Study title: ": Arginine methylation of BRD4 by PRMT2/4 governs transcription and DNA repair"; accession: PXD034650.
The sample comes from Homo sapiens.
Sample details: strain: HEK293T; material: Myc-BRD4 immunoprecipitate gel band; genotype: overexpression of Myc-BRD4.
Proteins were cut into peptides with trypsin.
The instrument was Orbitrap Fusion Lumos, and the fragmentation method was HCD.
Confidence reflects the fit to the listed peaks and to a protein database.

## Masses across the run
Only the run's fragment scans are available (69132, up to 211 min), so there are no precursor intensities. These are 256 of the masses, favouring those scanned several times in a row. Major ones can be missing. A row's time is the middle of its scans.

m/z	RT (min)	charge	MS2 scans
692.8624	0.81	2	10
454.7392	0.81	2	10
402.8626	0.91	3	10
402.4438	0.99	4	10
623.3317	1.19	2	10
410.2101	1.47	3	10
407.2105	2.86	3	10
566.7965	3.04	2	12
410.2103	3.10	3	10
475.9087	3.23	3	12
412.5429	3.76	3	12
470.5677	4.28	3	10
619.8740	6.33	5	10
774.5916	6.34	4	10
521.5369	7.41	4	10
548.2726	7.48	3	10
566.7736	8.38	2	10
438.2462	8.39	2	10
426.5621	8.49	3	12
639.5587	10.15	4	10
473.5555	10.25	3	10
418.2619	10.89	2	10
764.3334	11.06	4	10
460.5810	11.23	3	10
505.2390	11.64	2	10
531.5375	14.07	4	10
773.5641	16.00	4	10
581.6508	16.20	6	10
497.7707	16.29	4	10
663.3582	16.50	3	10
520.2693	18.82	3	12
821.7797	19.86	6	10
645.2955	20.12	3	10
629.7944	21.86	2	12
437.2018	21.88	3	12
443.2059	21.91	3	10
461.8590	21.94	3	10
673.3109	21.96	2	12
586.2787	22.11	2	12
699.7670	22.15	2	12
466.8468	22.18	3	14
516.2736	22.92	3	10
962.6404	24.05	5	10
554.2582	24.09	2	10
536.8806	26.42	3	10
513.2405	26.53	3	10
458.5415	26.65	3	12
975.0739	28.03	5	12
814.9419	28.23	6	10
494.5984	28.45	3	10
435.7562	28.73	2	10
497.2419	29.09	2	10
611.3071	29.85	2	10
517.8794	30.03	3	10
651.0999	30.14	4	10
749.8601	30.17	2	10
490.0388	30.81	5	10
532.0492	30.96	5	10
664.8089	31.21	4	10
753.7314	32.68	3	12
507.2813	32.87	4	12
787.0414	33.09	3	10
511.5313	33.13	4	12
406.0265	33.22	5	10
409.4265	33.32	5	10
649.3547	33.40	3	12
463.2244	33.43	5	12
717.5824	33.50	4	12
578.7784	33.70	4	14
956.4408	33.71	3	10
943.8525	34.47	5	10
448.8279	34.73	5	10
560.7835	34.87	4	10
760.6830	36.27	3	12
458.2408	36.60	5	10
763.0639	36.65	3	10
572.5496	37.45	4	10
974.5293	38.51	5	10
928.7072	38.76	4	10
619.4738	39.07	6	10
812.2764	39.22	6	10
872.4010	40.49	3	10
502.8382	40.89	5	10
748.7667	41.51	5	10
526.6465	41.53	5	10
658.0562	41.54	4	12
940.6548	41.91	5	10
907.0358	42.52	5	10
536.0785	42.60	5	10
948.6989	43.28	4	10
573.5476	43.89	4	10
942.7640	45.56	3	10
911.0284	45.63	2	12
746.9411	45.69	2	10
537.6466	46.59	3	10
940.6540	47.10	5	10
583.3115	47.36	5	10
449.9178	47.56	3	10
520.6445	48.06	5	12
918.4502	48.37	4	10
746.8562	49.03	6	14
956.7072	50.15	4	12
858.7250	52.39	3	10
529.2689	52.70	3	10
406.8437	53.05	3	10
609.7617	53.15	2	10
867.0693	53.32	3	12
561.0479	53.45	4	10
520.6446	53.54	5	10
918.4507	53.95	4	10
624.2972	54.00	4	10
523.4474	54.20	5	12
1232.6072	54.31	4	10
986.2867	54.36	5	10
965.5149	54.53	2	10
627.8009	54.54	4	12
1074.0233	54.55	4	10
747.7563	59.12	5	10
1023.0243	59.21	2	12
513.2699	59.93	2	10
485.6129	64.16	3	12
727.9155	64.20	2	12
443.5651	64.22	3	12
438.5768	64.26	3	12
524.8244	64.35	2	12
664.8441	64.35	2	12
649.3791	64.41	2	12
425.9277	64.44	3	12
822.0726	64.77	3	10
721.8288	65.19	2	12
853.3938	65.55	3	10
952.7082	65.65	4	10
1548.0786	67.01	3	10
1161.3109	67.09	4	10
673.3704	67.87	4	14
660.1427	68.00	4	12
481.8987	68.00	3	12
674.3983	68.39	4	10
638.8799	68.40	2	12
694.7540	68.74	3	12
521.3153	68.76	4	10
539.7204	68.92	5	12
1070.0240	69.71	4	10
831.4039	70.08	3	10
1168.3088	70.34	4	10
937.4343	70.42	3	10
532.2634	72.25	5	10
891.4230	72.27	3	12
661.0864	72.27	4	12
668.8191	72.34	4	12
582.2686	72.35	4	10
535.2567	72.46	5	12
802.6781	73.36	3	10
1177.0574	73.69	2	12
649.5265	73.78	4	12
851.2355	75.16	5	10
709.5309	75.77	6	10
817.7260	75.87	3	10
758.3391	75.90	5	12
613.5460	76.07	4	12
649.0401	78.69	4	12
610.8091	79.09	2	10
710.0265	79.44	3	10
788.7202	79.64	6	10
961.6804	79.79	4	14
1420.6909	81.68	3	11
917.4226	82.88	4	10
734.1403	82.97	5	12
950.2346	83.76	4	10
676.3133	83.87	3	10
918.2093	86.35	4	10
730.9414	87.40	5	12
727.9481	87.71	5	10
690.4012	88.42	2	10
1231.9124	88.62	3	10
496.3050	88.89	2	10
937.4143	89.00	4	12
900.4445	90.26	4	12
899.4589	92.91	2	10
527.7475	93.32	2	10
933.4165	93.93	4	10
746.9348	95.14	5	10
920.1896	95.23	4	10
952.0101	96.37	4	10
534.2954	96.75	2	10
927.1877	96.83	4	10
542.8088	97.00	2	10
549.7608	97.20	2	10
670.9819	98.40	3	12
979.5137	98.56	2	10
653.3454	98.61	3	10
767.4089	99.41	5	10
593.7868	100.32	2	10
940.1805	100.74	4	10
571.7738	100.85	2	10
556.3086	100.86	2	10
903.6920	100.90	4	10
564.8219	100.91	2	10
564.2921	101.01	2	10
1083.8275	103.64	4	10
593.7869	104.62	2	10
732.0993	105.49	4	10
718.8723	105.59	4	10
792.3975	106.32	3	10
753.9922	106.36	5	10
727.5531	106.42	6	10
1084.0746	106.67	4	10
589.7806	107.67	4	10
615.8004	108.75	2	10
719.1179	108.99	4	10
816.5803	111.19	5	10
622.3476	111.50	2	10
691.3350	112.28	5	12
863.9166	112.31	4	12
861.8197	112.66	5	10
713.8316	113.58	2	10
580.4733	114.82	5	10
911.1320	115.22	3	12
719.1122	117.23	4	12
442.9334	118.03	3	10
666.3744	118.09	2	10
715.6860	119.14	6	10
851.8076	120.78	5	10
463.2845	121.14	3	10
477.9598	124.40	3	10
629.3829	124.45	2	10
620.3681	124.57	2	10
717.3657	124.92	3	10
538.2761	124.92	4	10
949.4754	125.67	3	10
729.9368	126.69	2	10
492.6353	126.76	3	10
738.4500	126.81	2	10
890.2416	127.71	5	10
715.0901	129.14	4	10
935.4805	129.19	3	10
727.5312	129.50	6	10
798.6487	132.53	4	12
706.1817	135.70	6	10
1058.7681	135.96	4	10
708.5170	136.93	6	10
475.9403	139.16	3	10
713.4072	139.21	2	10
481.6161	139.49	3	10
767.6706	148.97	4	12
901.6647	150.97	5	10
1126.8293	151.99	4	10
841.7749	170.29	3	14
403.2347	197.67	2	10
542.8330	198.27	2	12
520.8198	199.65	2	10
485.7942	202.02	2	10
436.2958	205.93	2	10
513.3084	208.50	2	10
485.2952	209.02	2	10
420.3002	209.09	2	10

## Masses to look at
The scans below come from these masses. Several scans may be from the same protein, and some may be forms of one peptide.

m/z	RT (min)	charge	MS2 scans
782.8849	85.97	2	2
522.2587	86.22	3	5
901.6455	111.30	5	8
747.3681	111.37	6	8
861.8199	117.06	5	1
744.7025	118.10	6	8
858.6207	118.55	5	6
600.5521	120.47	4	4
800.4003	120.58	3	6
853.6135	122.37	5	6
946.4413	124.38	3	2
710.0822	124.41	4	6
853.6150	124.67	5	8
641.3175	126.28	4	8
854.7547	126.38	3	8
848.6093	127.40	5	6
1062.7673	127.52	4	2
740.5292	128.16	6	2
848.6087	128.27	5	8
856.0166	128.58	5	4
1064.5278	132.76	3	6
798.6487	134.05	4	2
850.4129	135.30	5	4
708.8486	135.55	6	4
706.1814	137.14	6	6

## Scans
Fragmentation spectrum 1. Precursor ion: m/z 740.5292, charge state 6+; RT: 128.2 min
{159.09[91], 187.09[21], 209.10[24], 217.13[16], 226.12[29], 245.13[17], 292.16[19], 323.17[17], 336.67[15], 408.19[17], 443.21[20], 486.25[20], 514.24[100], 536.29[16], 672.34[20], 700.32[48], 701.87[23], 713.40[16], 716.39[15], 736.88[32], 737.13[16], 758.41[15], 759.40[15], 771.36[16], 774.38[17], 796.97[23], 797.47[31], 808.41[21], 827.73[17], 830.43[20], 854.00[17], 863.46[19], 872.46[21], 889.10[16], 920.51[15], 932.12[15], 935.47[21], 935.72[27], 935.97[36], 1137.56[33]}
Labelled peaks: 1137.56 = y10, 701.87 = y12++ +KH, 758.41 = y13++ +I, 872.46 = y15++ +DI, 209.10 = b2 +HA, 443.21 = b4 +AY, 514.24 = b5 +A, 700.32 = b6 +W, 863.46 = y15-H2O++, 486.25 = a5, 408.19 = internal PFY, 536.29 = internal PFYK, 159.09 = imm W
Top hit: HAAYAWPFYKPVDVEALGLHDYC(triox)DIIKHPMDMSTIKSK
Confidence: unlikely
Source protein: Bromodomain-containing protein 4 (BRD4, O60885), if the peptide is right

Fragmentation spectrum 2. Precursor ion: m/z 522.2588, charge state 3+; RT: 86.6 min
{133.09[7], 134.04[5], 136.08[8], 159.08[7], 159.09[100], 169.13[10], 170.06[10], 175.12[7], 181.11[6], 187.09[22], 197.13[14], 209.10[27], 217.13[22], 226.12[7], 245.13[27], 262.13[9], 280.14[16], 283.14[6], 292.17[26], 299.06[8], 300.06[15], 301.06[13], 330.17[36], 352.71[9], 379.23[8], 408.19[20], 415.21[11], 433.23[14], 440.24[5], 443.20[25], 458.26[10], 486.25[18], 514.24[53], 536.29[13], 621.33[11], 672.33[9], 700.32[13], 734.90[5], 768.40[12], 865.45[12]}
Labelled peaks: 134.04 = y1 +D, 330.17 = y3 +PV, 458.26 = y4 +K, 621.33 = y5 +Y, 768.40 = y6 +F, 865.45 = y7 +P, 433.23 = y7++, 209.10 = b2 +HA, 280.14 = b3 +A, 443.20 = b4 +Y, 514.24 = b5 +A, 700.32 = b6 +W, 262.13 = b3-H2O, 181.11 = a2, 415.21 = a4, 486.25 = a5, 672.33 = a6, 169.13 = internal PV-CO, 197.13 = internal PV, 217.13 = internal PF-CO, 245.13 = internal PF, 292.17 = internal YK, 408.19 = internal PFY, 536.29 = internal PFYK, 136.08 = imm Y, 159.09 = imm W
Top hit: HAAYAWPFYKPVD
Confidence: confident
Source protein: Bromodomain-containing protein 4 (BRD4, O60885) (or a close relative)

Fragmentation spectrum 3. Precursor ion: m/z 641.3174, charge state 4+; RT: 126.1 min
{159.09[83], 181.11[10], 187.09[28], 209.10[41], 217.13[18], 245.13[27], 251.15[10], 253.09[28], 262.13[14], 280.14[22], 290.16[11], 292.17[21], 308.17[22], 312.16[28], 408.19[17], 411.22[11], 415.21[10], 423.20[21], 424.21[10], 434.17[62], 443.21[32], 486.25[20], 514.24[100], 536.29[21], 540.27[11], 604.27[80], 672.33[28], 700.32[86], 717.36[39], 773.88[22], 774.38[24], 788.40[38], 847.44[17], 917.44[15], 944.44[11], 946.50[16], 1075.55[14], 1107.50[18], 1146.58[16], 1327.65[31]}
Compared with scan 2, the neutral mass is about 997.49 Da heavier. The peaks in common include that scan's b2, b3, b4, b5 and b6. Moved by the same mass: scan 2's y3 to 1327.65 (y12 here).
Labelled peaks: 434.17 = y3 +HDY, 604.27 = y5 +GL, 717.36 = y6 +L, 788.40 = y7 +A, 917.44 = y8 +E, 1327.65 = y12, 209.10 = b2 +HA, 280.14 = b3 +A, 443.21 = b4 +Y, 514.24 = b5 +A, 700.32 = b6 +W, 944.44 = b8 +PF, 1107.50 = b9 +Y, 773.88 = b13++, 262.13 = b3-H2O, 181.11 = a2, 415.21 = a4, 486.25 = a5, 672.33 = a6, 217.13 = internal PF-CO, 245.13 = internal PF, 251.15 = internal LH, 253.09 = internal HD, 292.17 = internal YK, 308.17 = internal GLH, 312.16 = internal PVD, 408.19 = internal PFY, 411.22 = internal PVDV, 423.20 = internal GLHD, 536.29 = internal PFYK, 540.27 = internal PVDVE, 159.09 = imm W, 774.38 = b13++ isotope
Top hit: HAAYAWPFYKPVDVEALGLHDY
Confidence: confident
Source protein: Bromodomain-containing protein 4 (BRD4, O60885)

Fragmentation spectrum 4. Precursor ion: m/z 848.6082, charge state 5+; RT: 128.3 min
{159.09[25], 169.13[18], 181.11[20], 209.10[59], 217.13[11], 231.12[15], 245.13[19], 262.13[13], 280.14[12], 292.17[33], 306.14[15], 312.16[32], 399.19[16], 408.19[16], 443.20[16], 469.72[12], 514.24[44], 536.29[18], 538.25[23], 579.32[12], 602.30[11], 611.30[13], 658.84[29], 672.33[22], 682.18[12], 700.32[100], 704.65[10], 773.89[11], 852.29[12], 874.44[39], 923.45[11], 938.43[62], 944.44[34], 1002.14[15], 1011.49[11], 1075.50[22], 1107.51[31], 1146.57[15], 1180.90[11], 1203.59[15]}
Labelled peaks: 579.32 = y5, 938.43 = y8 +PM(ox)D, 469.72 = y8++, 1075.50 = y9 +H, 538.25 = y9++, 1203.59 = y10 +K, 602.30 = y10++, 658.84 = y11++ +I, 1002.14 = y26+++, 209.10 = b2 +HA, 280.14 = b3 +A, 443.20 = b4 +Y, 514.24 = b5 +A, 700.32 = b6 +W, 399.19 = b7++ +P, 944.44 = b8 +F, 1107.51 = b9 +Y, 773.89 = b13++, 923.45 = b16++ +VEA, 874.44 = y8-CH4SO, 1011.49 = y9-CH4SO, 262.13 = b3-H2O, 181.11 = a2, 672.33 = a6, 217.13 = internal PF-CO, 245.13 = internal PF, 292.17 = internal YK, 306.14 = internal AAY, 312.16 = internal PVD, 408.19 = internal PFY, 536.29 = internal PFYK, 611.30 = internal PVDVEA, 159.09 = imm W
Top hit: HAAYAWPFYKPVDVEALGLHDYC(triox)DIIKHPM(ox)DMSTIK
Confidence: unlikely
Source protein: Bromodomain-containing protein 4 (BRD4, O60885), if the peptide is right

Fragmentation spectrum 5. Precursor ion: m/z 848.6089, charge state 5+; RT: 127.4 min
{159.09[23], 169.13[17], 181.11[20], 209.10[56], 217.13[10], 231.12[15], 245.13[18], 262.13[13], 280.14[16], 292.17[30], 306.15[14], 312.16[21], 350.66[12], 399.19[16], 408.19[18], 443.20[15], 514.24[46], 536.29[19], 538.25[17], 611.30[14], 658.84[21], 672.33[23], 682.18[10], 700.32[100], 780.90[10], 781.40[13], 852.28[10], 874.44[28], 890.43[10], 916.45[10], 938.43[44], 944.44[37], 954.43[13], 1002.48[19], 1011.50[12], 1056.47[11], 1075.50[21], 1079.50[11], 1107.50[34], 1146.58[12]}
Labelled peaks: 938.43 = y8, 538.25 = y9++ +H, 658.84 = y11++ +IK, 209.10 = b2 +HA, 280.14 = b3 +A, 443.20 = b4 +Y, 514.24 = b5 +A, 700.32 = b6 +W, 350.66 = b6++, 399.19 = b7++ +P, 944.44 = b8 +F, 1107.50 = b9 +Y, 874.44 = y8-CH4SO, 1011.50 = y9-CH4SO, 262.13 = b3-H2O, 181.11 = a2, 672.33 = a6, 916.45 = a8, 217.13 = internal PF-CO, 245.13 = internal PF, 292.17 = internal YK, 306.15 = internal AAY, 312.16 = internal PVD, 408.19 = internal PFY, 536.29 = internal PFYK, 611.30 = internal PVDVEA, 159.09 = imm W
Top hit: HAAYAWPFYKPVDVEALGLHDYC(triox)DIIKHPMDM(ox)STIK
Confidence: unlikely
Alternative assignments: HAAYAWPFYKPVDVEALGLHDYC(triox)DIIKHPM(ox)DMSTIK (unlikely)
The fragments leave the site open.
Source protein: Bromodomain-containing protein 4 (BRD4, O60885), if the peptide is right

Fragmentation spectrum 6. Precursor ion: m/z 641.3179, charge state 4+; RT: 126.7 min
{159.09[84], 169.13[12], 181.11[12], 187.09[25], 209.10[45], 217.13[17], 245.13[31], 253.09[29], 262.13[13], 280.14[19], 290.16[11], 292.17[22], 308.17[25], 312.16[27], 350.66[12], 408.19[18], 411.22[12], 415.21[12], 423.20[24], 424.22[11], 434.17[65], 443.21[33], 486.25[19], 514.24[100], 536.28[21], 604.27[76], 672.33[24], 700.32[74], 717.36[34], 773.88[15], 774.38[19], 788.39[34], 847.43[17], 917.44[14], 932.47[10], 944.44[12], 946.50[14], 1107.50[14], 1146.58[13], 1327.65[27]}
The same precursor as scan 3. The peaks in common include that scan's b9, b13++, y3, y5, y6, y7, y8 and y12.
Labelled peaks: 434.17 = y3 +HDY, 604.27 = y5 +GL, 717.36 = y6 +L, 788.39 = y7 +A, 917.44 = y8 +E, 1327.65 = y12, 209.10 = b2 +HA, 280.14 = b3 +A, 443.21 = b4 +Y, 514.24 = b5 +A, 700.32 = b6 +W, 350.66 = b6++, 944.44 = b8 +PF, 1107.50 = b9 +Y, 773.88 = b13++, 262.13 = b3-H2O, 181.11 = a2, 415.21 = a4, 486.25 = a5, 672.33 = a6, 217.13 = internal PF-CO, 245.13 = internal PF, 253.09 = internal HD, 292.17 = internal YK, 308.17 = internal GLH, 312.16 = internal PVD, 408.19 = internal PFY, 411.22 = internal PVDV, 423.20 = internal GLHD, 536.28 = internal PFYK, 159.09 = imm W, 774.38 = b13++ isotope
Top hit: HAAYAWPFYKPVDVEALGLHDY
Confidence: confident
Source protein: Bromodomain-containing protein 4 (BRD4, O60885)

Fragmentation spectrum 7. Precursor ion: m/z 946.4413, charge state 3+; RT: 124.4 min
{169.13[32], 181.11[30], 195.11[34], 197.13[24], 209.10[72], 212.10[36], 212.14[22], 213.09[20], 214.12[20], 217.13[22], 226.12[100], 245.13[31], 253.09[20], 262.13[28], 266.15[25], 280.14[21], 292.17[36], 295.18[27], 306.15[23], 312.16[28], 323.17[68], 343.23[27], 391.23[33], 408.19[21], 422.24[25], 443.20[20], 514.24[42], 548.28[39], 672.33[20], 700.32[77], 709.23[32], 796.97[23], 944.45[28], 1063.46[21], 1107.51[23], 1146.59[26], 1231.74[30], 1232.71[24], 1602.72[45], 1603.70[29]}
Compared with scan 6, this peptide measures about 275.06 Da heavier. Recurring here: scan 6's b2, b3, b4, b5, b6, b8 and b9. Shifted by that mass: scan 6's y3 to 709.23 (y5 here), y7 to 1063.46 (y9 here), y12 to 1602.72 (y14 here).
Labelled peaks: 709.23 = y5, 1063.46 = y9, 1602.72 = y14, 209.10 = b2 +HA, 280.14 = b3 +A, 443.20 = b4 +Y, 514.24 = b5 +A, 700.32 = b6 +W, 944.45 = b8 +PF, 1107.51 = b9 +Y, 262.13 = b3-H2O, 181.11 = a2, 672.33 = a6, 306.15 = internal AAY, 312.16 = internal PVD, 408.19 = internal PFY
Top hit: HAAYAWPFYKPVDVEALGLHDYC(cam)D
Confidence: probable
Source protein: Bromodomain-containing protein 4 (BRD4, O60885)

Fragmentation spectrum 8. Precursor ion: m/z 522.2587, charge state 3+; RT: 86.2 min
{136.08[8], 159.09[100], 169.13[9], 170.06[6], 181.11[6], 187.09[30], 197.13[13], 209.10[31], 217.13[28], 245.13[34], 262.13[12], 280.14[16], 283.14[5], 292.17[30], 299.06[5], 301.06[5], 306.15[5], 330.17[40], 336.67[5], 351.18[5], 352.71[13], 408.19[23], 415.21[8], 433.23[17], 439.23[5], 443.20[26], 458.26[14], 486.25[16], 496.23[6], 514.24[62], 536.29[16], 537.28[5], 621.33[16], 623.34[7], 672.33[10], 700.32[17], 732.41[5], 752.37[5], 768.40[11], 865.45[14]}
Same precursor as scan 2 and at about the same time. Shared peaks include scan 2's b5, b6, y3, y4, y5, y6, y7 and y7++.
Labelled peaks: 330.17 = y3 +PVD, 458.26 = y4 +K, 621.33 = y5 +Y, 768.40 = y6 +F, 865.45 = y7 +P, 433.23 = y7++, 209.10 = b2 +HA, 280.14 = b3 +A, 443.20 = b4 +Y, 514.24 = b5 +A, 700.32 = b6 +W, 262.13 = b3-H2O, 496.23 = b5-H2O, 181.11 = a2, 415.21 = a4, 486.25 = a5, 672.33 = a6, 169.13 = internal PV-CO, 197.13 = internal PV, 217.13 = internal PF-CO, 245.13 = internal PF, 292.17 = internal YK, 408.19 = internal PFY, 439.23 = internal FYK, 536.29 = internal PFYK, 732.41 = internal PFYKPV, 136.08 = imm Y, 159.09 = imm W
Top hit: HAAYAWPFYKPVD
Confidence: confident
Source protein: Bromodomain-containing protein 4 (BRD4, O60885) (or a close relative)

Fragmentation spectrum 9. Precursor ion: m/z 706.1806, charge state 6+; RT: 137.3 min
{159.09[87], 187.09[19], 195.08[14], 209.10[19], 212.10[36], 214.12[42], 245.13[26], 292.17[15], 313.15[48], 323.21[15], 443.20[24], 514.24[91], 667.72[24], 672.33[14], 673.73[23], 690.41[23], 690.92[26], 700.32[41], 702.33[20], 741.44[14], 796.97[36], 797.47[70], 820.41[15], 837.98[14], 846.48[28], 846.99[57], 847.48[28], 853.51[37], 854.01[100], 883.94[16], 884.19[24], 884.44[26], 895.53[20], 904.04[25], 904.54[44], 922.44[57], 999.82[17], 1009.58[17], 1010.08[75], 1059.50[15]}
Compared with scan 7, this peptide measures about 1394.74 Da heavier. The peaks in common include scan 7's b2, b4, b5 and b6.
Labelled peaks: 922.44 = y8, 1059.50 = y9 +H, 999.82 = y26+++, 209.10 = b2 +HA, 443.20 = b4 +AY, 514.24 = b5 +A, 700.32 = b6 +W, 672.33 = a6, 159.09 = imm W
Top hit: HAAYAWPFYKPVDVEALGLHDYC(cam)DIIKHPMDMSTIK
Confidence: possible
Source protein: Bromodomain-containing protein 4 (BRD4, O60885), if the peptide is right

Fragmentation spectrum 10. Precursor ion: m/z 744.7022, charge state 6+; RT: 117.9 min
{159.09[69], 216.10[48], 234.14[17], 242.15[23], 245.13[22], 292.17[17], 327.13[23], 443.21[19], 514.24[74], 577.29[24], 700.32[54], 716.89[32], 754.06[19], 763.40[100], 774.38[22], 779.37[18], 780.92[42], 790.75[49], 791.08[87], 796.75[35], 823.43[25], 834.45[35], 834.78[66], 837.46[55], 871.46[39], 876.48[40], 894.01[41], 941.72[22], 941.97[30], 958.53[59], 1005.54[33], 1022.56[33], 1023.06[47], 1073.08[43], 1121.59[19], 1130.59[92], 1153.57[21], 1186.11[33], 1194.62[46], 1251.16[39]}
Labelled peaks: 234.14 = y2 +SK, 1153.57 = y10, 577.29 = y10++, 443.21 = b4, 514.24 = b5 +A, 700.32 = b6 +W, 871.46 = y15-H2O++, 779.37 = b7-H2O, 242.15 = internal ALG, 159.09 = imm W
Top hit: HAAYAWPFYKPVDVEALGLHDYC(cam)DIIKHPMDM(ox)STIKSK
Confidence: unlikely
Alternative assignments: HAAYAWPFYKPVDVEALGLHDYC(cam)DIIKHPM(ox)DMSTIKSK (unlikely)
The fragments leave the site open.
Source protein: Bromodomain-containing protein 4 (BRD4, O60885), if the peptide is right

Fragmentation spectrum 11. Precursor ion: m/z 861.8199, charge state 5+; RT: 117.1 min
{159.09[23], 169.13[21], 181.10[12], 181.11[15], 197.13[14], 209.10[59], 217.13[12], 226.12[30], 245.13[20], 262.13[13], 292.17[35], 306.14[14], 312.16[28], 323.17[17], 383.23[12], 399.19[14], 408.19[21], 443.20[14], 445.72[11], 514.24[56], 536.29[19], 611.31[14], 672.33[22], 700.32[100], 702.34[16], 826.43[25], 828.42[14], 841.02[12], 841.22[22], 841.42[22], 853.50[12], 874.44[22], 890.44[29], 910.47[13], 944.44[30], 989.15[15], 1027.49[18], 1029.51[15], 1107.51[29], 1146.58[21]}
Labelled peaks: -
Top hit: none found

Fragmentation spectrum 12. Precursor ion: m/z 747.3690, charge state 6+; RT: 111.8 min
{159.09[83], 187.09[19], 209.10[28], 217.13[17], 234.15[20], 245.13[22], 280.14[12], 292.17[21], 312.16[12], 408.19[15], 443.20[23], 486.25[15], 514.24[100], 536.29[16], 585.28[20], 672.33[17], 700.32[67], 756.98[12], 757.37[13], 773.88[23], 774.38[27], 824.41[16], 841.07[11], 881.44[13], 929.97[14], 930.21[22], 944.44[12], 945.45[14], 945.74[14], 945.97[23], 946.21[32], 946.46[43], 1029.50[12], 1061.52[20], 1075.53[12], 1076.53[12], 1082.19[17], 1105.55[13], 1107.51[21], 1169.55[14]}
Relative to scan 7, the neutral mass is about 1641.87 Da heavier. Recurring here: that scan's b2, b3, b4, b5, b6, b8 and b9.
Labelled peaks: 234.15 = y2 +SK, 1169.55 = y10, 585.28 = y10++, 841.07 = y21+++, 945.45 = y24+++ +EAL, 1082.19 = y28+++, 209.10 = b2 +HA, 280.14 = b3 +A, 443.20 = b4 +Y, 514.24 = b5 +A, 700.32 = b6 +W, 944.44 = b8 +PF, 1107.51 = b9 +Y, 773.88 = b13++, 486.25 = a5, 672.33 = a6, 217.13 = internal PF-CO, 245.13 = internal PF, 292.17 = internal YK, 312.16 = internal PVD, 408.19 = internal PFY, 536.29 = internal PFYK, 159.09 = imm W, 774.38 = b13++ isotope
Top hit: HAAYAWPFYKPVDVEALGLHDYC(cam)DIIKHPM(ox)DM(ox)STIKSK
Confidence: probable
Source protein: Bromodomain-containing protein 4 (BRD4, O60885)

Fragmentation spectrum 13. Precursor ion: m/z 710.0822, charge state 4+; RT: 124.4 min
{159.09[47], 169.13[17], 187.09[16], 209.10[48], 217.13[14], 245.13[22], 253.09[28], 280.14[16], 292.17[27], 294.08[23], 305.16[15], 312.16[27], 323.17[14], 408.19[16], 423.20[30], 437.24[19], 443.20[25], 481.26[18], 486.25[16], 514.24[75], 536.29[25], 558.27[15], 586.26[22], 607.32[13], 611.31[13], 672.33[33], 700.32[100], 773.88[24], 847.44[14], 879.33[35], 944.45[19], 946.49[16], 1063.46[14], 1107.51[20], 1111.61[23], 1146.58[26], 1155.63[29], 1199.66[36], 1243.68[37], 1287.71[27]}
Same neutral mass as scan 7, at another charge and at about the same time. Recurring here: scan 7's b2, b3, b4, b5, b6, b8, b9 and y9.
Labelled peaks: 294.08 = y2 +C(cam)D, 879.33 = y7, 1063.46 = y9 +AL, 209.10 = b2 +HA, 280.14 = b3 +A, 443.20 = b4 +Y, 514.24 = b5 +A, 700.32 = b6 +W, 944.45 = b8 +PF, 1107.51 = b9 +Y, 773.88 = b13++, 486.25 = a5, 672.33 = a6, 217.13 = internal PF-CO, 245.13 = internal PF, 253.09 = internal HD, 292.17 = internal YK, 312.16 = internal PVD, 408.19 = internal PFY, 423.20 = internal GLHD, 536.29 = internal PFYK, 611.31 = internal PVDVEA, 159.09 = imm W
Top hit: HAAYAWPFYKPVDVEALGLHDYC(cam)D
Confidence: probable
Source protein: Bromodomain-containing protein 4 (BRD4, O60885)

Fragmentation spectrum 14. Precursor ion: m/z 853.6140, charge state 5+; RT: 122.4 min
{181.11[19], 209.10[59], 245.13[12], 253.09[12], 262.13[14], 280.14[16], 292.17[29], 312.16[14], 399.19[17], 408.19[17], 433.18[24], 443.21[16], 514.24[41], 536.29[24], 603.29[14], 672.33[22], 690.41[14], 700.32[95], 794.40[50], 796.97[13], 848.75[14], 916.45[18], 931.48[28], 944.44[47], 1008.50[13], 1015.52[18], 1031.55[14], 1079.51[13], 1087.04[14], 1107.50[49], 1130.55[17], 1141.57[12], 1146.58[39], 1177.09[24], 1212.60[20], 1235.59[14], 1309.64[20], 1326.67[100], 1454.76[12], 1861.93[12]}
Against scan 12, this peptide measures about 215.14 Da lighter. Recurring here: that scan's b2, b3, b4, b5, b6, b8 and b9.
Labelled peaks: 209.10 = b2 +HA, 280.14 = b3 +A, 443.21 = b4 +Y, 514.24 = b5 +A, 700.32 = b6 +W, 399.19 = b7++ +P, 944.44 = b8 +F, 1107.50 = b9 +Y, 1235.59 = b10 +K, 1008.50 = b18++, 794.40 = b21+++ +LHD, 848.75 = b22+++ +Y, 262.13 = b3-H2O, 181.11 = a2, 672.33 = a6, 916.45 = a8, 1079.51 = a9, 245.13 = internal PF, 253.09 = internal HD, 292.17 = internal YK, 312.16 = internal PVD, 408.19 = internal PFY, 536.29 = internal PFYK
Top hit: HAAYAWPFYKPVDVEALGLHDYC(cam)DIIKHPM(ox)DM(ox)STIK
Confidence: probable
Source protein: Bromodomain-containing protein 4 (BRD4, O60885)

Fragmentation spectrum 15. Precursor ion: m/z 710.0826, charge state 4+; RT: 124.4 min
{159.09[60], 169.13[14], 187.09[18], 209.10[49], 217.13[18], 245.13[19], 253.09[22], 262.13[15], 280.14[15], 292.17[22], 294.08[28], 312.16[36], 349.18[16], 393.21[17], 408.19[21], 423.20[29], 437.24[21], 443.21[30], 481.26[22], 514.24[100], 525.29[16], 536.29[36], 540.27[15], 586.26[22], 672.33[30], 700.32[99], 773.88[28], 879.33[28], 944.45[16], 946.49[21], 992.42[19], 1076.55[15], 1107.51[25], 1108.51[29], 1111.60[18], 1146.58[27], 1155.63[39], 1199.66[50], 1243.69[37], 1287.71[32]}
The same neutral mass as scan 7, at another charge and at about the same time. Recurring here: scan 7's b2, b3, b4, b5, b6, b8 and b9.
Labelled peaks: 294.08 = y2 +C(cam)D, 879.33 = y7, 992.42 = y8 +L, 209.10 = b2 +HA, 280.14 = b3 +A, 443.21 = b4 +Y, 514.24 = b5 +A, 700.32 = b6 +W, 944.45 = b8 +PF, 1107.51 = b9 +Y, 773.88 = b13++, 262.13 = b3-H2O, 672.33 = a6, 217.13 = internal PF-CO, 245.13 = internal PF, 253.09 = internal HD, 292.17 = internal YK, 312.16 = internal PVD, 408.19 = internal PFY, 423.20 = internal GLHD, 536.29 = internal PFYK, 540.27 = internal PVDVE, 159.09 = imm W, 1108.51 = b9 isotope
Top hit: HAAYAWPFYKPVDVEALGLHDYC(cam)D
Confidence: probable
Source protein: Bromodomain-containing protein 4 (BRD4, O60885)

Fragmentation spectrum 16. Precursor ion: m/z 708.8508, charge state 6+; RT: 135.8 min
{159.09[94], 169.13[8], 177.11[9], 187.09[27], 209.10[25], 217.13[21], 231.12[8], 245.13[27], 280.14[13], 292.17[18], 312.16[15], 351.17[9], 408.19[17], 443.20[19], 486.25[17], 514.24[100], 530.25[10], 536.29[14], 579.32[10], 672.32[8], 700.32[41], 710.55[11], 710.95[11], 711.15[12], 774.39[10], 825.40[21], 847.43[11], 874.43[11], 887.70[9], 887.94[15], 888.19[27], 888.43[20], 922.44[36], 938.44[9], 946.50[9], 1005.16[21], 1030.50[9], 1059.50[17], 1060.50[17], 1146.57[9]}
Labelled peaks: 579.32 = y5, 938.44 = y8 +PM(ox)D, 1060.50 = y17++, 825.40 = y21+++, 1005.16 = y26+++, 209.10 = b2 +HA, 280.14 = b3 +A, 443.20 = b4 +Y, 514.24 = b5 +A, 700.32 = b6 +W, 887.94 = b15++, 874.43 = y8-CH4SO, 486.25 = a5, 217.13 = internal PF-CO, 245.13 = internal PF, 292.17 = internal YK, 312.16 = internal PVD, 408.19 = internal PFY, 536.29 = internal PFYK, 159.09 = imm W, 888.43 = b15++ isotope
Top hit: HAAYAWPFYKPVDVEALGLHDYC(cam)DIIKHPM(ox)DMSTIK
Confidence: possible
Alternative assignments: HAAYAWPFYKPVDVEALGLH(ox)DYC(cam)DIIKHPMDMSTIK (possible); HAAYAWPFYKPVDVEALGLHDYC(cam)DIIKHPMDM(ox)STIK (unlikely)
The fragments leave the site open.
Source protein: Bromodomain-containing protein 4 (BRD4, O60885)

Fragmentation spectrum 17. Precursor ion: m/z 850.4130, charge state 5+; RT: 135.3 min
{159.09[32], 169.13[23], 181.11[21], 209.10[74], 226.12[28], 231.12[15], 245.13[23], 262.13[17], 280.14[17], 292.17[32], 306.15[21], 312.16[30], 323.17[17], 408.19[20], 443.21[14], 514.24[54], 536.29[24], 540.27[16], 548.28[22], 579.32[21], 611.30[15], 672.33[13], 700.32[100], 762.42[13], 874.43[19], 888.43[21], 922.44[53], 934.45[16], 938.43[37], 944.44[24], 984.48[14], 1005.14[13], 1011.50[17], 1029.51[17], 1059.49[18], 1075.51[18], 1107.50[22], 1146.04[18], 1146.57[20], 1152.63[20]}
Against scan 14, this peptide measures about 16.01 Da lighter. Shared peaks include that scan's b2, b3, b4, b5, b6, b8 and b9.
Labelled peaks: 579.32 = y5, 938.43 = y8 +PM(ox)D, 934.45 = y15++, 1005.14 = y26+++, 209.10 = b2 +HA, 280.14 = b3 +A, 443.21 = b4 +Y, 514.24 = b5 +A, 700.32 = b6 +W, 944.44 = b8 +PF, 1107.50 = b9 +Y, 874.43 = y8-CH4SO, 1011.50 = y9-CH4SO, 262.13 = b3-H2O, 181.11 = a2, 672.33 = a6, 245.13 = internal PF, 292.17 = internal YK, 306.15 = internal AAY, 312.16 = internal PVD, 408.19 = internal PFY, 536.29 = internal PFYK, 540.27 = internal PVDVE, 611.30 = internal PVDVEA, 159.09 = imm W
Top hit: HAAYAWPFYKPVDVEALGLHDYC(cam)DIIKHPM(ox)DMSTIK
Confidence: likely
Alternative assignments: HAAYAWPFYKPVDVEALGLHDYC(cam)DIIKHPMDM(ox)STIK (unlikely)
The fragments leave the site open.
Source protein: Bromodomain-containing protein 4 (BRD4, O60885)

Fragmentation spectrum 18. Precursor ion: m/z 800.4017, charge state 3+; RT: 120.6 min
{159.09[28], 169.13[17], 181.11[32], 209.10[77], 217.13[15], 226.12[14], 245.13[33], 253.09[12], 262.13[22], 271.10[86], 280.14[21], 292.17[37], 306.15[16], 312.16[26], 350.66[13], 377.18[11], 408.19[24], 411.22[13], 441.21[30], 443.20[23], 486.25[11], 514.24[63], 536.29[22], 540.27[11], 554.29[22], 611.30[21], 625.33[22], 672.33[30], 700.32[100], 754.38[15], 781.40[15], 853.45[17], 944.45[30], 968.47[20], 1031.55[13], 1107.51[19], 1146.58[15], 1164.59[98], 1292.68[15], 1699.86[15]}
Compared with scan 3, this peptide measures about 163.06 Da lighter. The peaks in common include that scan's b2, b3, b4, b5, b6, b8 and b9. Moved by the same mass: that scan's y3 to 271.10 (y2 here), y5 to 441.21 (y4 here), y6 to 554.29 (y5 here), y7 to 625.33 (y6 here), y8 to 754.38 (y7 here).
Labelled peaks: 271.10 = y2 +HD, 441.21 = y4 +GL, 554.29 = y5 +L, 625.33 = y6 +A, 754.38 = y7 +E, 853.45 = y8 +V, 968.47 = y9 +D, 1164.59 = y11 +PV, 1292.68 = y12 +K, 209.10 = b2 +HA, 280.14 = b3 +A, 443.20 = b4 +Y, 514.24 = b5 +A, 700.32 = b6 +W, 350.66 = b6++, 944.45 = b8 +PF, 1107.51 = b9 +Y, 253.09 = y2-H2O, 536.29 = y5-H2O, 1146.58 = y11-H2O, 262.13 = b3-H2O, 181.11 = a2, 486.25 = a5, 672.33 = a6, 217.13 = internal PF-CO, 245.13 = internal PF, 292.17 = internal YK, 306.15 = internal AAY, 312.16 = internal PVD, 377.18 = internal AAYA, 408.19 = internal PFY, 411.22 = internal PVDV, 540.27 = internal PVDVE, 611.30 = internal PVDVEA, 159.09 = imm W
Top hit: HAAYAWPFYKPVDVEALGLHD
Confidence: confident
Source protein: Bromodomain-containing protein 4 (BRD4, O60885)

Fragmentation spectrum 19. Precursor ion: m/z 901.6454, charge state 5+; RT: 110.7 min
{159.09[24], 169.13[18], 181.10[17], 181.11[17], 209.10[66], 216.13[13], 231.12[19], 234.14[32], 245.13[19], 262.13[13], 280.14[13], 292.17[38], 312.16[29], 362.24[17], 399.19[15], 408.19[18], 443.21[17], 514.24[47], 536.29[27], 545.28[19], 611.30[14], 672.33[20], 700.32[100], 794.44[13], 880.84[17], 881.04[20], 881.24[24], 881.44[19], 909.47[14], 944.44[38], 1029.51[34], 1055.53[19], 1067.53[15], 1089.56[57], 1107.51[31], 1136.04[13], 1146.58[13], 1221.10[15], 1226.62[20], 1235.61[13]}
Labelled peaks: -
Top hit: unknown

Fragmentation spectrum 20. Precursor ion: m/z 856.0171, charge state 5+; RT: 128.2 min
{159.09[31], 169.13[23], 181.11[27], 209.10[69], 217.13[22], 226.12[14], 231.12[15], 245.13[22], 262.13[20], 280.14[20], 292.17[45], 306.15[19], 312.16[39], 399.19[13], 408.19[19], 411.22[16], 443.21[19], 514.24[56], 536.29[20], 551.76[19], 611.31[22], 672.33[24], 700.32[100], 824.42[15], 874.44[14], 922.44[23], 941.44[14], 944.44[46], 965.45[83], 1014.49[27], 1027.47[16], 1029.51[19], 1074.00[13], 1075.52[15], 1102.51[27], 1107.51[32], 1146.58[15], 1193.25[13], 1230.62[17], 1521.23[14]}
Labelled peaks: 1521.23 = y26++, 1014.49 = y26+++, 209.10 = b2 +HA, 280.14 = b3 +A, 443.21 = b4 +Y, 514.24 = b5 +A, 700.32 = b6 +W, 399.19 = b7++ +P, 944.44 = b8 +F, 1107.51 = b9 +Y, 262.13 = b3-H2O, 181.11 = a2, 672.33 = a6, 217.13 = internal PF-CO, 245.13 = internal PF, 292.17 = internal YK, 306.15 = internal AAY, 312.16 = internal PVD, 408.19 = internal PFY, 411.22 = internal PVDV, 536.29 = internal PFYK, 611.31 = internal PVDVEA, 159.09 = imm W
Top hit: HAAYAWPFYKPVDVEALGLHDYC(cam)DIIKHPM(ox)DMS(fo)TIK
Confidence: unlikely
Alternative assignments: HAAYAWPFYK(fo)PVDVEALGLHDYC(cam)DIIKHPM(ox)DMSTIK (unlikely); HAAYAWPFYKPVDVEALGLHDYC(cam)DIIKHPM(ox)DMST(fo)IK (unlikely)
The fragments leave the site open.
Source protein: Bromodomain-containing protein 4 (BRD4, O60885), if the peptide is right

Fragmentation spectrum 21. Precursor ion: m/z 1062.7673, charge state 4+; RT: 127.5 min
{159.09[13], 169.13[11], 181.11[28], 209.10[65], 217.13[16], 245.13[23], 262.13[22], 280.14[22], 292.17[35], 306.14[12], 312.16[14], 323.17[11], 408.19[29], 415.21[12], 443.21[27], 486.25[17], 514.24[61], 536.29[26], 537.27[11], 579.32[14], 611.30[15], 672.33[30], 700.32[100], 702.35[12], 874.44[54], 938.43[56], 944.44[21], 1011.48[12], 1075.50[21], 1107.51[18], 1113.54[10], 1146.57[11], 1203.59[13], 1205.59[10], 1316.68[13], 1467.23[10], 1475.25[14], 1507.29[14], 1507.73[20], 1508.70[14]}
Compared with scan 14, this peptide measures about 15.99 Da lighter. The peaks in common include that scan's b2, b3, b4, b5, b6, b8 and b9.
Labelled peaks: 579.32 = y5, 938.43 = y8 +PM(ox)D, 1075.50 = y9 +H, 1203.59 = y10 +K, 1316.68 = y11 +I, 209.10 = b2 +HA, 280.14 = b3 +A, 443.21 = b4 +Y, 514.24 = b5 +A, 700.32 = b6 +W, 944.44 = b8 +PF, 1107.51 = b9 +Y, 874.44 = y8-CH4SO, 262.13 = b3-H2O, 181.11 = a2, 415.21 = a4, 486.25 = a5, 672.33 = a6, 217.13 = internal PF-CO, 245.13 = internal PF, 292.17 = internal YK, 306.14 = internal AAY, 312.16 = internal PVD, 408.19 = internal PFY, 536.29 = internal PFYK, 159.09 = imm W
Top hit: HAAYAWPFYKPVDVEALGLHDYC(cam)DIIKHPM(ox)DMSTIK
Confidence: likely
Alternative assignments: HAAYAWPFYKPVDVEALGLHDYC(cam)DIIKHPMDM(ox)STIK (unlikely)
The fragments leave the site open.
Source protein: Bromodomain-containing protein 4 (BRD4, O60885)

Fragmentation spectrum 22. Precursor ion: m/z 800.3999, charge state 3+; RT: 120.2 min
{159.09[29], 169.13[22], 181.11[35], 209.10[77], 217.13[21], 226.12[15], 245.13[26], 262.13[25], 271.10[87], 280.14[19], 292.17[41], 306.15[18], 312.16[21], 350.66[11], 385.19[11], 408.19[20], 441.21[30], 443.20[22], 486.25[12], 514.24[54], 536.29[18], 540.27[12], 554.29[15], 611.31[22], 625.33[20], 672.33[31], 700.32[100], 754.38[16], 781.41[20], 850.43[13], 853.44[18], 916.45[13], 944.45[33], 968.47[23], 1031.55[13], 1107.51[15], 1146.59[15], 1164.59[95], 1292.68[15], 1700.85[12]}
The same precursor as scan 18 and at about the same time. Recurring here: that scan's y4, y5, y6, y7, y8, y9, y11 and y12.
Labelled peaks: 271.10 = y2 +HD, 441.21 = y4 +GL, 554.29 = y5 +L, 625.33 = y6 +A, 754.38 = y7 +E, 853.44 = y8 +V, 968.47 = y9 +D, 1164.59 = y11 +PV, 1292.68 = y12 +K, 850.43 = y15++ +PFY, 209.10 = b2 +HA, 280.14 = b3 +A, 443.20 = b4 +Y, 514.24 = b5 +A, 700.32 = b6 +W, 350.66 = b6++, 944.45 = b8 +PF, 1107.51 = b9 +Y, 536.29 = y5-H2O, 1146.59 = y11-H2O, 262.13 = b3-H2O, 181.11 = a2, 486.25 = a5, 672.33 = a6, 916.45 = a8, 217.13 = internal PF-CO, 245.13 = internal PF, 292.17 = internal YK, 306.15 = internal AAY, 312.16 = internal PVD, 408.19 = internal PFY, 540.27 = internal PVDVE, 611.31 = internal PVDVEA, 159.09 = imm W
Top hit: HAAYAWPFYKPVDVEALGLHD
Confidence: confident
Source protein: Bromodomain-containing protein 4 (BRD4, O60885)

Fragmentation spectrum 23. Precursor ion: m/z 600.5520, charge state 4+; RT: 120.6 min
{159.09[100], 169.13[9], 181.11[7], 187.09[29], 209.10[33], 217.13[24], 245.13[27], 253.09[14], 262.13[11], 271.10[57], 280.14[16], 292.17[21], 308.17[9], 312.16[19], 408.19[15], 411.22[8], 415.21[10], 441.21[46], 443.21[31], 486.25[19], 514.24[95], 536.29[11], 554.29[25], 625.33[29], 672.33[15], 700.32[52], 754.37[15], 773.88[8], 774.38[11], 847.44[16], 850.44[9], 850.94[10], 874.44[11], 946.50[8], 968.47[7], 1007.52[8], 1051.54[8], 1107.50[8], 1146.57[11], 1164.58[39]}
The same neutral mass as scan 22, in a different charge state and at about the same time. Recurring here: that scan's y2, y4, y5, y6, y7, y9, y11 and y15++.
Labelled peaks: 271.10 = y2 +HD, 441.21 = y4 +GL, 554.29 = y5 +L, 625.33 = y6 +A, 754.37 = y7 +E, 968.47 = y9 +DV, 1164.58 = y11 +PV, 850.44 = y15++, 209.10 = b2 +HA, 280.14 = b3 +A, 443.21 = b4 +Y, 514.24 = b5 +A, 700.32 = b6 +W, 1107.50 = b9 +PFY, 773.88 = b13++, 253.09 = y2-H2O, 536.29 = y5-H2O, 1146.57 = y11-H2O, 262.13 = b3-H2O, 181.11 = a2, 415.21 = a4, 486.25 = a5, 672.33 = a6, 217.13 = internal PF-CO, 245.13 = internal PF, 292.17 = internal YK, 308.17 = internal GLH, 312.16 = internal PVD, 408.19 = internal PFY, 411.22 = internal PVDV, 159.09 = imm W, 774.38 = b13++ isotope, 850.94 = y15++ isotope
Top hit: HAAYAWPFYKPVDVEALGLHD
Confidence: confident
Source protein: Bromodomain-containing protein 4 (BRD4, O60885)

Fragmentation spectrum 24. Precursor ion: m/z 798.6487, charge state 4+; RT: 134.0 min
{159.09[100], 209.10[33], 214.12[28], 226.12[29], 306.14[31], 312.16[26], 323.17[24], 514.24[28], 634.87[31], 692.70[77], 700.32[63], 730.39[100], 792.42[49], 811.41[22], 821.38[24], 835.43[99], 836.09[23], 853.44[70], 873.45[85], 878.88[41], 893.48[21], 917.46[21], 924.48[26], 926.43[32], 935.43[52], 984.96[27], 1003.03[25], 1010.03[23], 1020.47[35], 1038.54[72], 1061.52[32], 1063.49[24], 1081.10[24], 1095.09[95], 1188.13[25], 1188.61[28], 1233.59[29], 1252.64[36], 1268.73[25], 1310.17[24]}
Relative to scan 7, this peptide measures about 354.26 Da heavier. Shared peaks include that scan's b2, b5 and b6. Moved by the same mass: that scan's y5 to 1063.49 (y8 here).
Labelled peaks: 811.41 = y6, 926.43 = y7 +D, 1063.49 = y8 +H, 1233.59 = y10 +GL, 209.10 = b2 +HA, 514.24 = b5 +AYA, 700.32 = b6 +W, 306.14 = internal AAY, 312.16 = internal PVD, 159.09 = imm W
Top hit: HAAYAWPFYKPVDVEALGLHDYC(cam)DIIK
Confidence: probable
Source protein: Bromodomain-containing protein 4 (BRD4, O60885)

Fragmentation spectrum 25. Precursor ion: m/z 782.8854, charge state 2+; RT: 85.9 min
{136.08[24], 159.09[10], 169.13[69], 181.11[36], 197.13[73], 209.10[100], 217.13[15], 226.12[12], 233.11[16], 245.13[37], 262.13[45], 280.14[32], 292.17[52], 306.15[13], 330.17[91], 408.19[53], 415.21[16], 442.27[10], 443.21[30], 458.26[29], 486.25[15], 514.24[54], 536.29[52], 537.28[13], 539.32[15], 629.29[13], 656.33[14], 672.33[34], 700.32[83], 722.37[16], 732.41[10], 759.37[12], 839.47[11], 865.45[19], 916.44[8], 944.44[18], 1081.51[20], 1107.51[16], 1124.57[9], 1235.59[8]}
Same neutral mass as scan 2, at another charge. The peaks in common include that scan's b2, b3, b4, b5, b6, y3, y4 and y7.
Labelled peaks: 233.11 = y2 +VD, 330.17 = y3 +P, 458.26 = y4 +K, 865.45 = y7 +PFY, 209.10 = b2 +HA, 280.14 = b3 +A, 443.21 = b4 +Y, 514.24 = b5 +A, 700.32 = b6 +W, 944.44 = b8 +PF, 1107.51 = b9 +Y, 262.13 = b3-H2O, 181.11 = a2, 415.21 = a4, 486.25 = a5, 672.33 = a6, 916.44 = a8, 169.13 = internal PV-CO, 197.13 = internal PV, 217.13 = internal PF-CO, 245.13 = internal PF, 292.17 = internal YK, 306.15 = internal AAY, 408.19 = internal PFY, 536.29 = internal PFYK, 732.41 = internal PFYKPV, 136.08 = imm Y, 159.09 = imm W
Top hit: HAAYAWPFYKPVD
Confidence: confident
Source protein: Bromodomain-containing protein 4 (BRD4, O60885) (or a close relative)

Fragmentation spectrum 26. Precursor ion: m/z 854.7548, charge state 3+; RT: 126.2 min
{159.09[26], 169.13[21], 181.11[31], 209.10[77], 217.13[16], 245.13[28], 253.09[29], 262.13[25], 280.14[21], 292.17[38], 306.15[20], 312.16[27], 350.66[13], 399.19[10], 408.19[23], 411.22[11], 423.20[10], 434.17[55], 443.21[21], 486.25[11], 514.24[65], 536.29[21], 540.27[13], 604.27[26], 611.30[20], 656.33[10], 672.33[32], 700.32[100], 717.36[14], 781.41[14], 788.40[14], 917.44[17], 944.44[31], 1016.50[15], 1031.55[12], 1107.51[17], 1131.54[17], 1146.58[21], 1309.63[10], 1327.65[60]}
Same neutral mass as scan 6, in a different charge state. Shared peaks include that scan's b8, b9, y3, y5, y6, y7, y8 and y12.
Labelled peaks: 434.17 = y3 +HDY, 604.27 = y5 +GL, 717.36 = y6 +L, 788.40 = y7 +A, 917.44 = y8 +E, 1016.50 = y9 +V, 1131.54 = y10 +D, 1327.65 = y12 +PV, 209.10 = b2 +HA, 280.14 = b3 +A, 443.21 = b4 +Y, 514.24 = b5 +A, 700.32 = b6 +W, 350.66 = b6++, 399.19 = b7++ +P, 944.44 = b8 +F, 1107.51 = b9 +Y, 262.13 = b3-H2O, 181.11 = a2, 486.25 = a5, 672.33 = a6, 217.13 = internal PF-CO, 245.13 = internal PF, 253.09 = internal HD, 292.17 = internal YK, 306.15 = internal AAY, 312.16 = internal PVD, 408.19 = internal PFY, 411.22 = internal PVDV, 423.20 = internal GLHD, 536.29 = internal PFYK, 540.27 = internal PVDVE, 611.30 = internal PVDVEA, 159.09 = imm W
Top hit: HAAYAWPFYKPVDVEALGLHDY
Confidence: confident
Source protein: Bromodomain-containing protein 4 (BRD4, O60885)

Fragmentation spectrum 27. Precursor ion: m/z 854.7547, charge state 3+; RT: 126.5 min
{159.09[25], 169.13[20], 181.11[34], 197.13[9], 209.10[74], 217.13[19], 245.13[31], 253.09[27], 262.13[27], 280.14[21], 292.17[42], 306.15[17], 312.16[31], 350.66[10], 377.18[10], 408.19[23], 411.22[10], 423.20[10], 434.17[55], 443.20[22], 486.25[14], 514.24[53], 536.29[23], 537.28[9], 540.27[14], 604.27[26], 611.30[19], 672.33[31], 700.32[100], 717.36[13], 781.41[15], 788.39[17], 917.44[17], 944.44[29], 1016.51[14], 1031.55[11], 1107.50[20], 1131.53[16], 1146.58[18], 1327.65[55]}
Same neutral mass as scan 6, at another charge and at about the same time. Recurring here: that scan's b8, b9, y3, y5, y6, y7, y8 and y12.
Labelled peaks: 434.17 = y3 +HDY, 604.27 = y5 +GL, 717.36 = y6 +L, 788.39 = y7 +A, 917.44 = y8 +E, 1016.51 = y9 +V, 1131.53 = y10 +D, 1327.65 = y12 +PV, 209.10 = b2 +HA, 280.14 = b3 +A, 443.20 = b4 +Y, 514.24 = b5 +A, 700.32 = b6 +W, 350.66 = b6++, 944.44 = b8 +PF, 1107.50 = b9 +Y, 262.13 = b3-H2O, 181.11 = a2, 486.25 = a5, 672.33 = a6, 169.13 = internal PV-CO, 197.13 = internal PV, 217.13 = internal PF-CO, 245.13 = internal PF, 253.09 = internal HD, 292.17 = internal YK, 306.15 = internal AAY, 312.16 = internal PVD, 377.18 = internal AAYA, 408.19 = internal PFY, 411.22 = internal PVDV, 423.20 = internal GLHD, 536.29 = internal PFYK, 540.27 = internal PVDVE, 611.30 = internal PVDVEA, 159.09 = imm W
Top hit: HAAYAWPFYKPVDVEALGLHDY
Confidence: confident
Source protein: Bromodomain-containing protein 4 (BRD4, O60885)

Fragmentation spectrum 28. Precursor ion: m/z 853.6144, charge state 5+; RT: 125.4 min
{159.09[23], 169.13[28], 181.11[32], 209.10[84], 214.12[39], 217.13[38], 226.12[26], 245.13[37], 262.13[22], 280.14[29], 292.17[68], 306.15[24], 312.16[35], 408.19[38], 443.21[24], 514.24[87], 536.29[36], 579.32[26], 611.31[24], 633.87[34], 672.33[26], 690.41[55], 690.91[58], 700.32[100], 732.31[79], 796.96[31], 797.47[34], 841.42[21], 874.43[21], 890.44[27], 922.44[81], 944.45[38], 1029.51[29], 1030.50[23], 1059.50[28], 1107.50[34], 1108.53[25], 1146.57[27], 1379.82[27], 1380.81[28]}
The same precursor as scan 14, but 3 min later. Shared peaks include scan 14's b2, b3, b4, b5, b6, b8 and b9.
Labelled peaks: 209.10 = b2 +HA, 280.14 = b3 +A, 443.21 = b4 +Y, 514.24 = b5 +A, 700.32 = b6 +W, 944.45 = b8 +PF, 1107.50 = b9 +Y, 262.13 = b3-H2O, 181.11 = a2, 672.33 = a6, 306.15 = internal AAY, 312.16 = internal PVD, 408.19 = internal PFY, 536.29 = internal PFYK, 611.31 = internal PVDVEA, 159.09 = imm W
Top hit: HAAYAWPFYKPVDVEALGLHDYC(cam)DIIKHPM(ox)DM(ox)STIK
Confidence: possible
Source protein: Bromodomain-containing protein 4 (BRD4, O60885), if the peptide is right

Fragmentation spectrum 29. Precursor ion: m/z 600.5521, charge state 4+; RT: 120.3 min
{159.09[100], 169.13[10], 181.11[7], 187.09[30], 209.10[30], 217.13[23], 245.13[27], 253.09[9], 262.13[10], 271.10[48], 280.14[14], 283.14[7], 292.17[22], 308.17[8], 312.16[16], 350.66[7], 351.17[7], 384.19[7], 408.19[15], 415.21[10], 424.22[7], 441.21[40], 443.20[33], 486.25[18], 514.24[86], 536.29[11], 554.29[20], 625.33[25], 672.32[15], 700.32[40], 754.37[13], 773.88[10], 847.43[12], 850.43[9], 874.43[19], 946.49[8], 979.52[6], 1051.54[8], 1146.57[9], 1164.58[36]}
The same precursor as scan 23 and at about the same time. The peaks in common include scan 23's b13++, y2, y4, y5, y6, y7, y11 and y15++.
Labelled peaks: 271.10 = y2 +HD, 384.19 = y3 +L, 441.21 = y4 +G, 554.29 = y5 +L, 625.33 = y6 +A, 754.37 = y7 +E, 1164.58 = y11, 850.43 = y15++, 209.10 = b2 +HA, 280.14 = b3 +A, 443.20 = b4 +Y, 514.24 = b5 +A, 700.32 = b6 +W, 350.66 = b6++, 773.88 = b13++, 253.09 = y2-H2O, 536.29 = y5-H2O, 1146.57 = y11-H2O, 262.13 = b3-H2O, 181.11 = a2, 415.21 = a4, 486.25 = a5, 672.32 = a6, 217.13 = internal PF-CO, 245.13 = internal PF, 292.17 = internal YK, 308.17 = internal GLH, 312.16 = internal PVD, 408.19 = internal PFY, 159.09 = imm W
Top hit: HAAYAWPFYKPVDVEALGLHD
Confidence: confident
Source protein: Bromodomain-containing protein 4 (BRD4, O60885)

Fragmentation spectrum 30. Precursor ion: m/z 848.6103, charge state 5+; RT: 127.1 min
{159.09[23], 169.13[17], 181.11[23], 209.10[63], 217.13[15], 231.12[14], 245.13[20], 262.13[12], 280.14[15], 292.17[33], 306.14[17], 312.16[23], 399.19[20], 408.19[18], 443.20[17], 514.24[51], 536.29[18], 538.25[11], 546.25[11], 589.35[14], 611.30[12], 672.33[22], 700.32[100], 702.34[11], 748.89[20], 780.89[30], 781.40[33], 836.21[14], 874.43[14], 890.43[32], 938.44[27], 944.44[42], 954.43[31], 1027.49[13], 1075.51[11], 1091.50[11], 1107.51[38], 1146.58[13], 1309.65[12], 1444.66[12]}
Labelled peaks: 938.44 = y8, 538.25 = y9++ +H, 209.10 = b2 +HA, 280.14 = b3 +A, 443.20 = b4 +Y, 514.24 = b5 +A, 700.32 = b6 +W, 399.19 = b7++ +P, 944.44 = b8 +F, 1107.51 = b9 +Y, 874.43 = y8-CH4SO, 262.13 = b3-H2O, 181.11 = a2, 672.33 = a6, 217.13 = internal PF-CO, 245.13 = internal PF, 292.17 = internal YK, 306.14 = internal AAY, 312.16 = internal PVD, 408.19 = internal PFY, 536.29 = internal PFYK, 611.30 = internal PVDVEA, 159.09 = imm W
Top hit: HAAYAWPFYKPVDVEALGLHDYC(triox)DIIKHPMDM(ox)STIK
Confidence: unlikely
Alternative assignments: HAAYAWPFYKPVDVEALGLHDYC(triox)DIIKHPM(ox)DMSTIK (unlikely)
The fragments leave the site open.
Source protein: Bromodomain-containing protein 4 (BRD4, O60885), if the peptide is right

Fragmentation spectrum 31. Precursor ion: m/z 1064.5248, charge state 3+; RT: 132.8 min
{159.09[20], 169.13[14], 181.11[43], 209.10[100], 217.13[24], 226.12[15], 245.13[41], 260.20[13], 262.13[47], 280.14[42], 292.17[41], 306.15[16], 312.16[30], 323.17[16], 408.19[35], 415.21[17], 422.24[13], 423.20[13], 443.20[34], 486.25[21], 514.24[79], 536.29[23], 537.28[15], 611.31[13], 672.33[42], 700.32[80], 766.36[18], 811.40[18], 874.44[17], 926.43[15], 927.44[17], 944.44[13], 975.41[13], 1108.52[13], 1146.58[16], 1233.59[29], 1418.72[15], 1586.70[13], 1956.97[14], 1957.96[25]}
Same neutral mass as scan 24, at another charge. Shared peaks include scan 24's b2, b5, b6, y6, y7 and y10.
Labelled peaks: 260.20 = y2 +IK, 811.40 = y6, 926.43 = y7 +D, 1233.59 = y10 +GLH, 1956.97 = y17, 209.10 = b2 +HA, 280.14 = b3 +A, 443.20 = b4 +Y, 514.24 = b5 +A, 700.32 = b6 +W, 944.44 = b8 +PF, 262.13 = b3-H2O, 181.11 = a2, 415.21 = a4, 486.25 = a5, 672.33 = a6, 217.13 = internal PF-CO, 245.13 = internal PF, 292.17 = internal YK, 306.15 = internal AAY, 312.16 = internal PVD, 408.19 = internal PFY, 423.20 = internal GLHD, 536.29 = internal PFYK, 611.31 = internal PVDVEA, 159.09 = imm W, 927.44 = y7 isotope, 1957.96 = y17 isotope
Top hit: HAAYAWPFYKPVDVEALGLHDYC(cam)DIIK
Confidence: probable
Source protein: Bromodomain-containing protein 4 (BRD4, O60885)

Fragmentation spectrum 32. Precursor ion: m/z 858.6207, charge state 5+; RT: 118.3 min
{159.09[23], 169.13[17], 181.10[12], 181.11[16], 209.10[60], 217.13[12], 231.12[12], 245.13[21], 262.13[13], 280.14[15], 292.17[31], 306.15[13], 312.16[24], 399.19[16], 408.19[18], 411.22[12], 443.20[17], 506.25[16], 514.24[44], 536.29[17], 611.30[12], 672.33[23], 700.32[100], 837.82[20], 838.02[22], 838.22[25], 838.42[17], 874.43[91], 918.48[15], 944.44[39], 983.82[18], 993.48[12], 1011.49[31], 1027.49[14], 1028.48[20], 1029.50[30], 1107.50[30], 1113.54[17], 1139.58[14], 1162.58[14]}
Labelled peaks: -
Top hit: no peptide assigned

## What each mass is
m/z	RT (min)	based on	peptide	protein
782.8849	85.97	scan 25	HAAYAWPFYKPVD	BRD4 (or a close relative)
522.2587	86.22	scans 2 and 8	HAAYAWPFYKPVD	BRD4 (or a close relative)
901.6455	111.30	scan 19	unassigned	-
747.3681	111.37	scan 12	HAAYAWPFYKPVDVEALGLHDYC(cam)DIIKHPM(ox)DM(ox)STIKSK	BRD4
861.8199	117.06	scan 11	unassigned	-
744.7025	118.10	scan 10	HAAYAWPFYKPVDVEALGLHDYC(cam)DIIKHPMDM(ox)STIKSK (only a guess)	BRD4, if the peptide is right
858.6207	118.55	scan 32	unassigned	-
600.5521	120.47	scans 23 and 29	HAAYAWPFYKPVDVEALGLHD	BRD4
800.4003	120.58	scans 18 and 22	HAAYAWPFYKPVDVEALGLHD	BRD4
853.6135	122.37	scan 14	HAAYAWPFYKPVDVEALGLHDYC(cam)DIIKHPM(ox)DM(ox)STIK	BRD4
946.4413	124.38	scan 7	HAAYAWPFYKPVDVEALGLHDYC(cam)D	BRD4
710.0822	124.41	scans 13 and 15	HAAYAWPFYKPVDVEALGLHDYC(cam)D	BRD4
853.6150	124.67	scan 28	HAAYAWPFYKPVDVEALGLHDYC(cam)DIIKHPM(ox)DM(ox)STIK (uncertain)	BRD4, if the peptide is right
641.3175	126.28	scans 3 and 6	HAAYAWPFYKPVDVEALGLHDY	BRD4
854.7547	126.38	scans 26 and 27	HAAYAWPFYKPVDVEALGLHDY	BRD4
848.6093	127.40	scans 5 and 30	HAAYAWPFYKPVDVEALGLHDYC(triox)DIIKHPMDM(ox)STIK (only a guess)	BRD4, if the peptide is right
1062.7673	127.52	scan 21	HAAYAWPFYKPVDVEALGLHDYC(cam)DIIKHPM(ox)DMSTIK (site uncertain)	BRD4
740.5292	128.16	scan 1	HAAYAWPFYKPVDVEALGLHDYC(triox)DIIKHPMDMSTIKSK (only a guess)	BRD4, if the peptide is right
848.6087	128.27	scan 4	HAAYAWPFYKPVDVEALGLHDYC(triox)DIIKHPM(ox)DMSTIK (only a guess)	BRD4, if the peptide is right
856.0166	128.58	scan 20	HAAYAWPFYKPVDVEALGLHDYC(cam)DIIKHPM(ox)DMS(fo)TIK (only a guess)	BRD4, if the peptide is right
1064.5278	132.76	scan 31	HAAYAWPFYKPVDVEALGLHDYC(cam)DIIK	BRD4
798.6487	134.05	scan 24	HAAYAWPFYKPVDVEALGLHDYC(cam)DIIK	BRD4
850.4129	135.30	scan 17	HAAYAWPFYKPVDVEALGLHDYC(cam)DIIKHPM(ox)DMSTIK (site uncertain)	BRD4
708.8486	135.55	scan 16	HAAYAWPFYKPVDVEALGLHDYC(cam)DIIKHPM(ox)DMSTIK (site uncertain)	BRD4
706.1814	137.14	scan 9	HAAYAWPFYKPVDVEALGLHDYC(cam)DIIKHPMDMSTIK (uncertain)	BRD4, if the peptide is right

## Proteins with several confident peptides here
- Scans 2, 3, 6, 7, 8, 12, 13, 14, 15, 16, 17, 18, 21, 22, 23, 24, 25, 26, 27, 29 and 31: 7 peptides of Bromodomain-containing protein 4 (BRD4, O60885). These scans cover residues 369-406 of its 1362 residues. 1 of the peptides could also come from a close relative. Scans 1, 4, 5, 9, 10, 20, 28 and 30 may belong here too.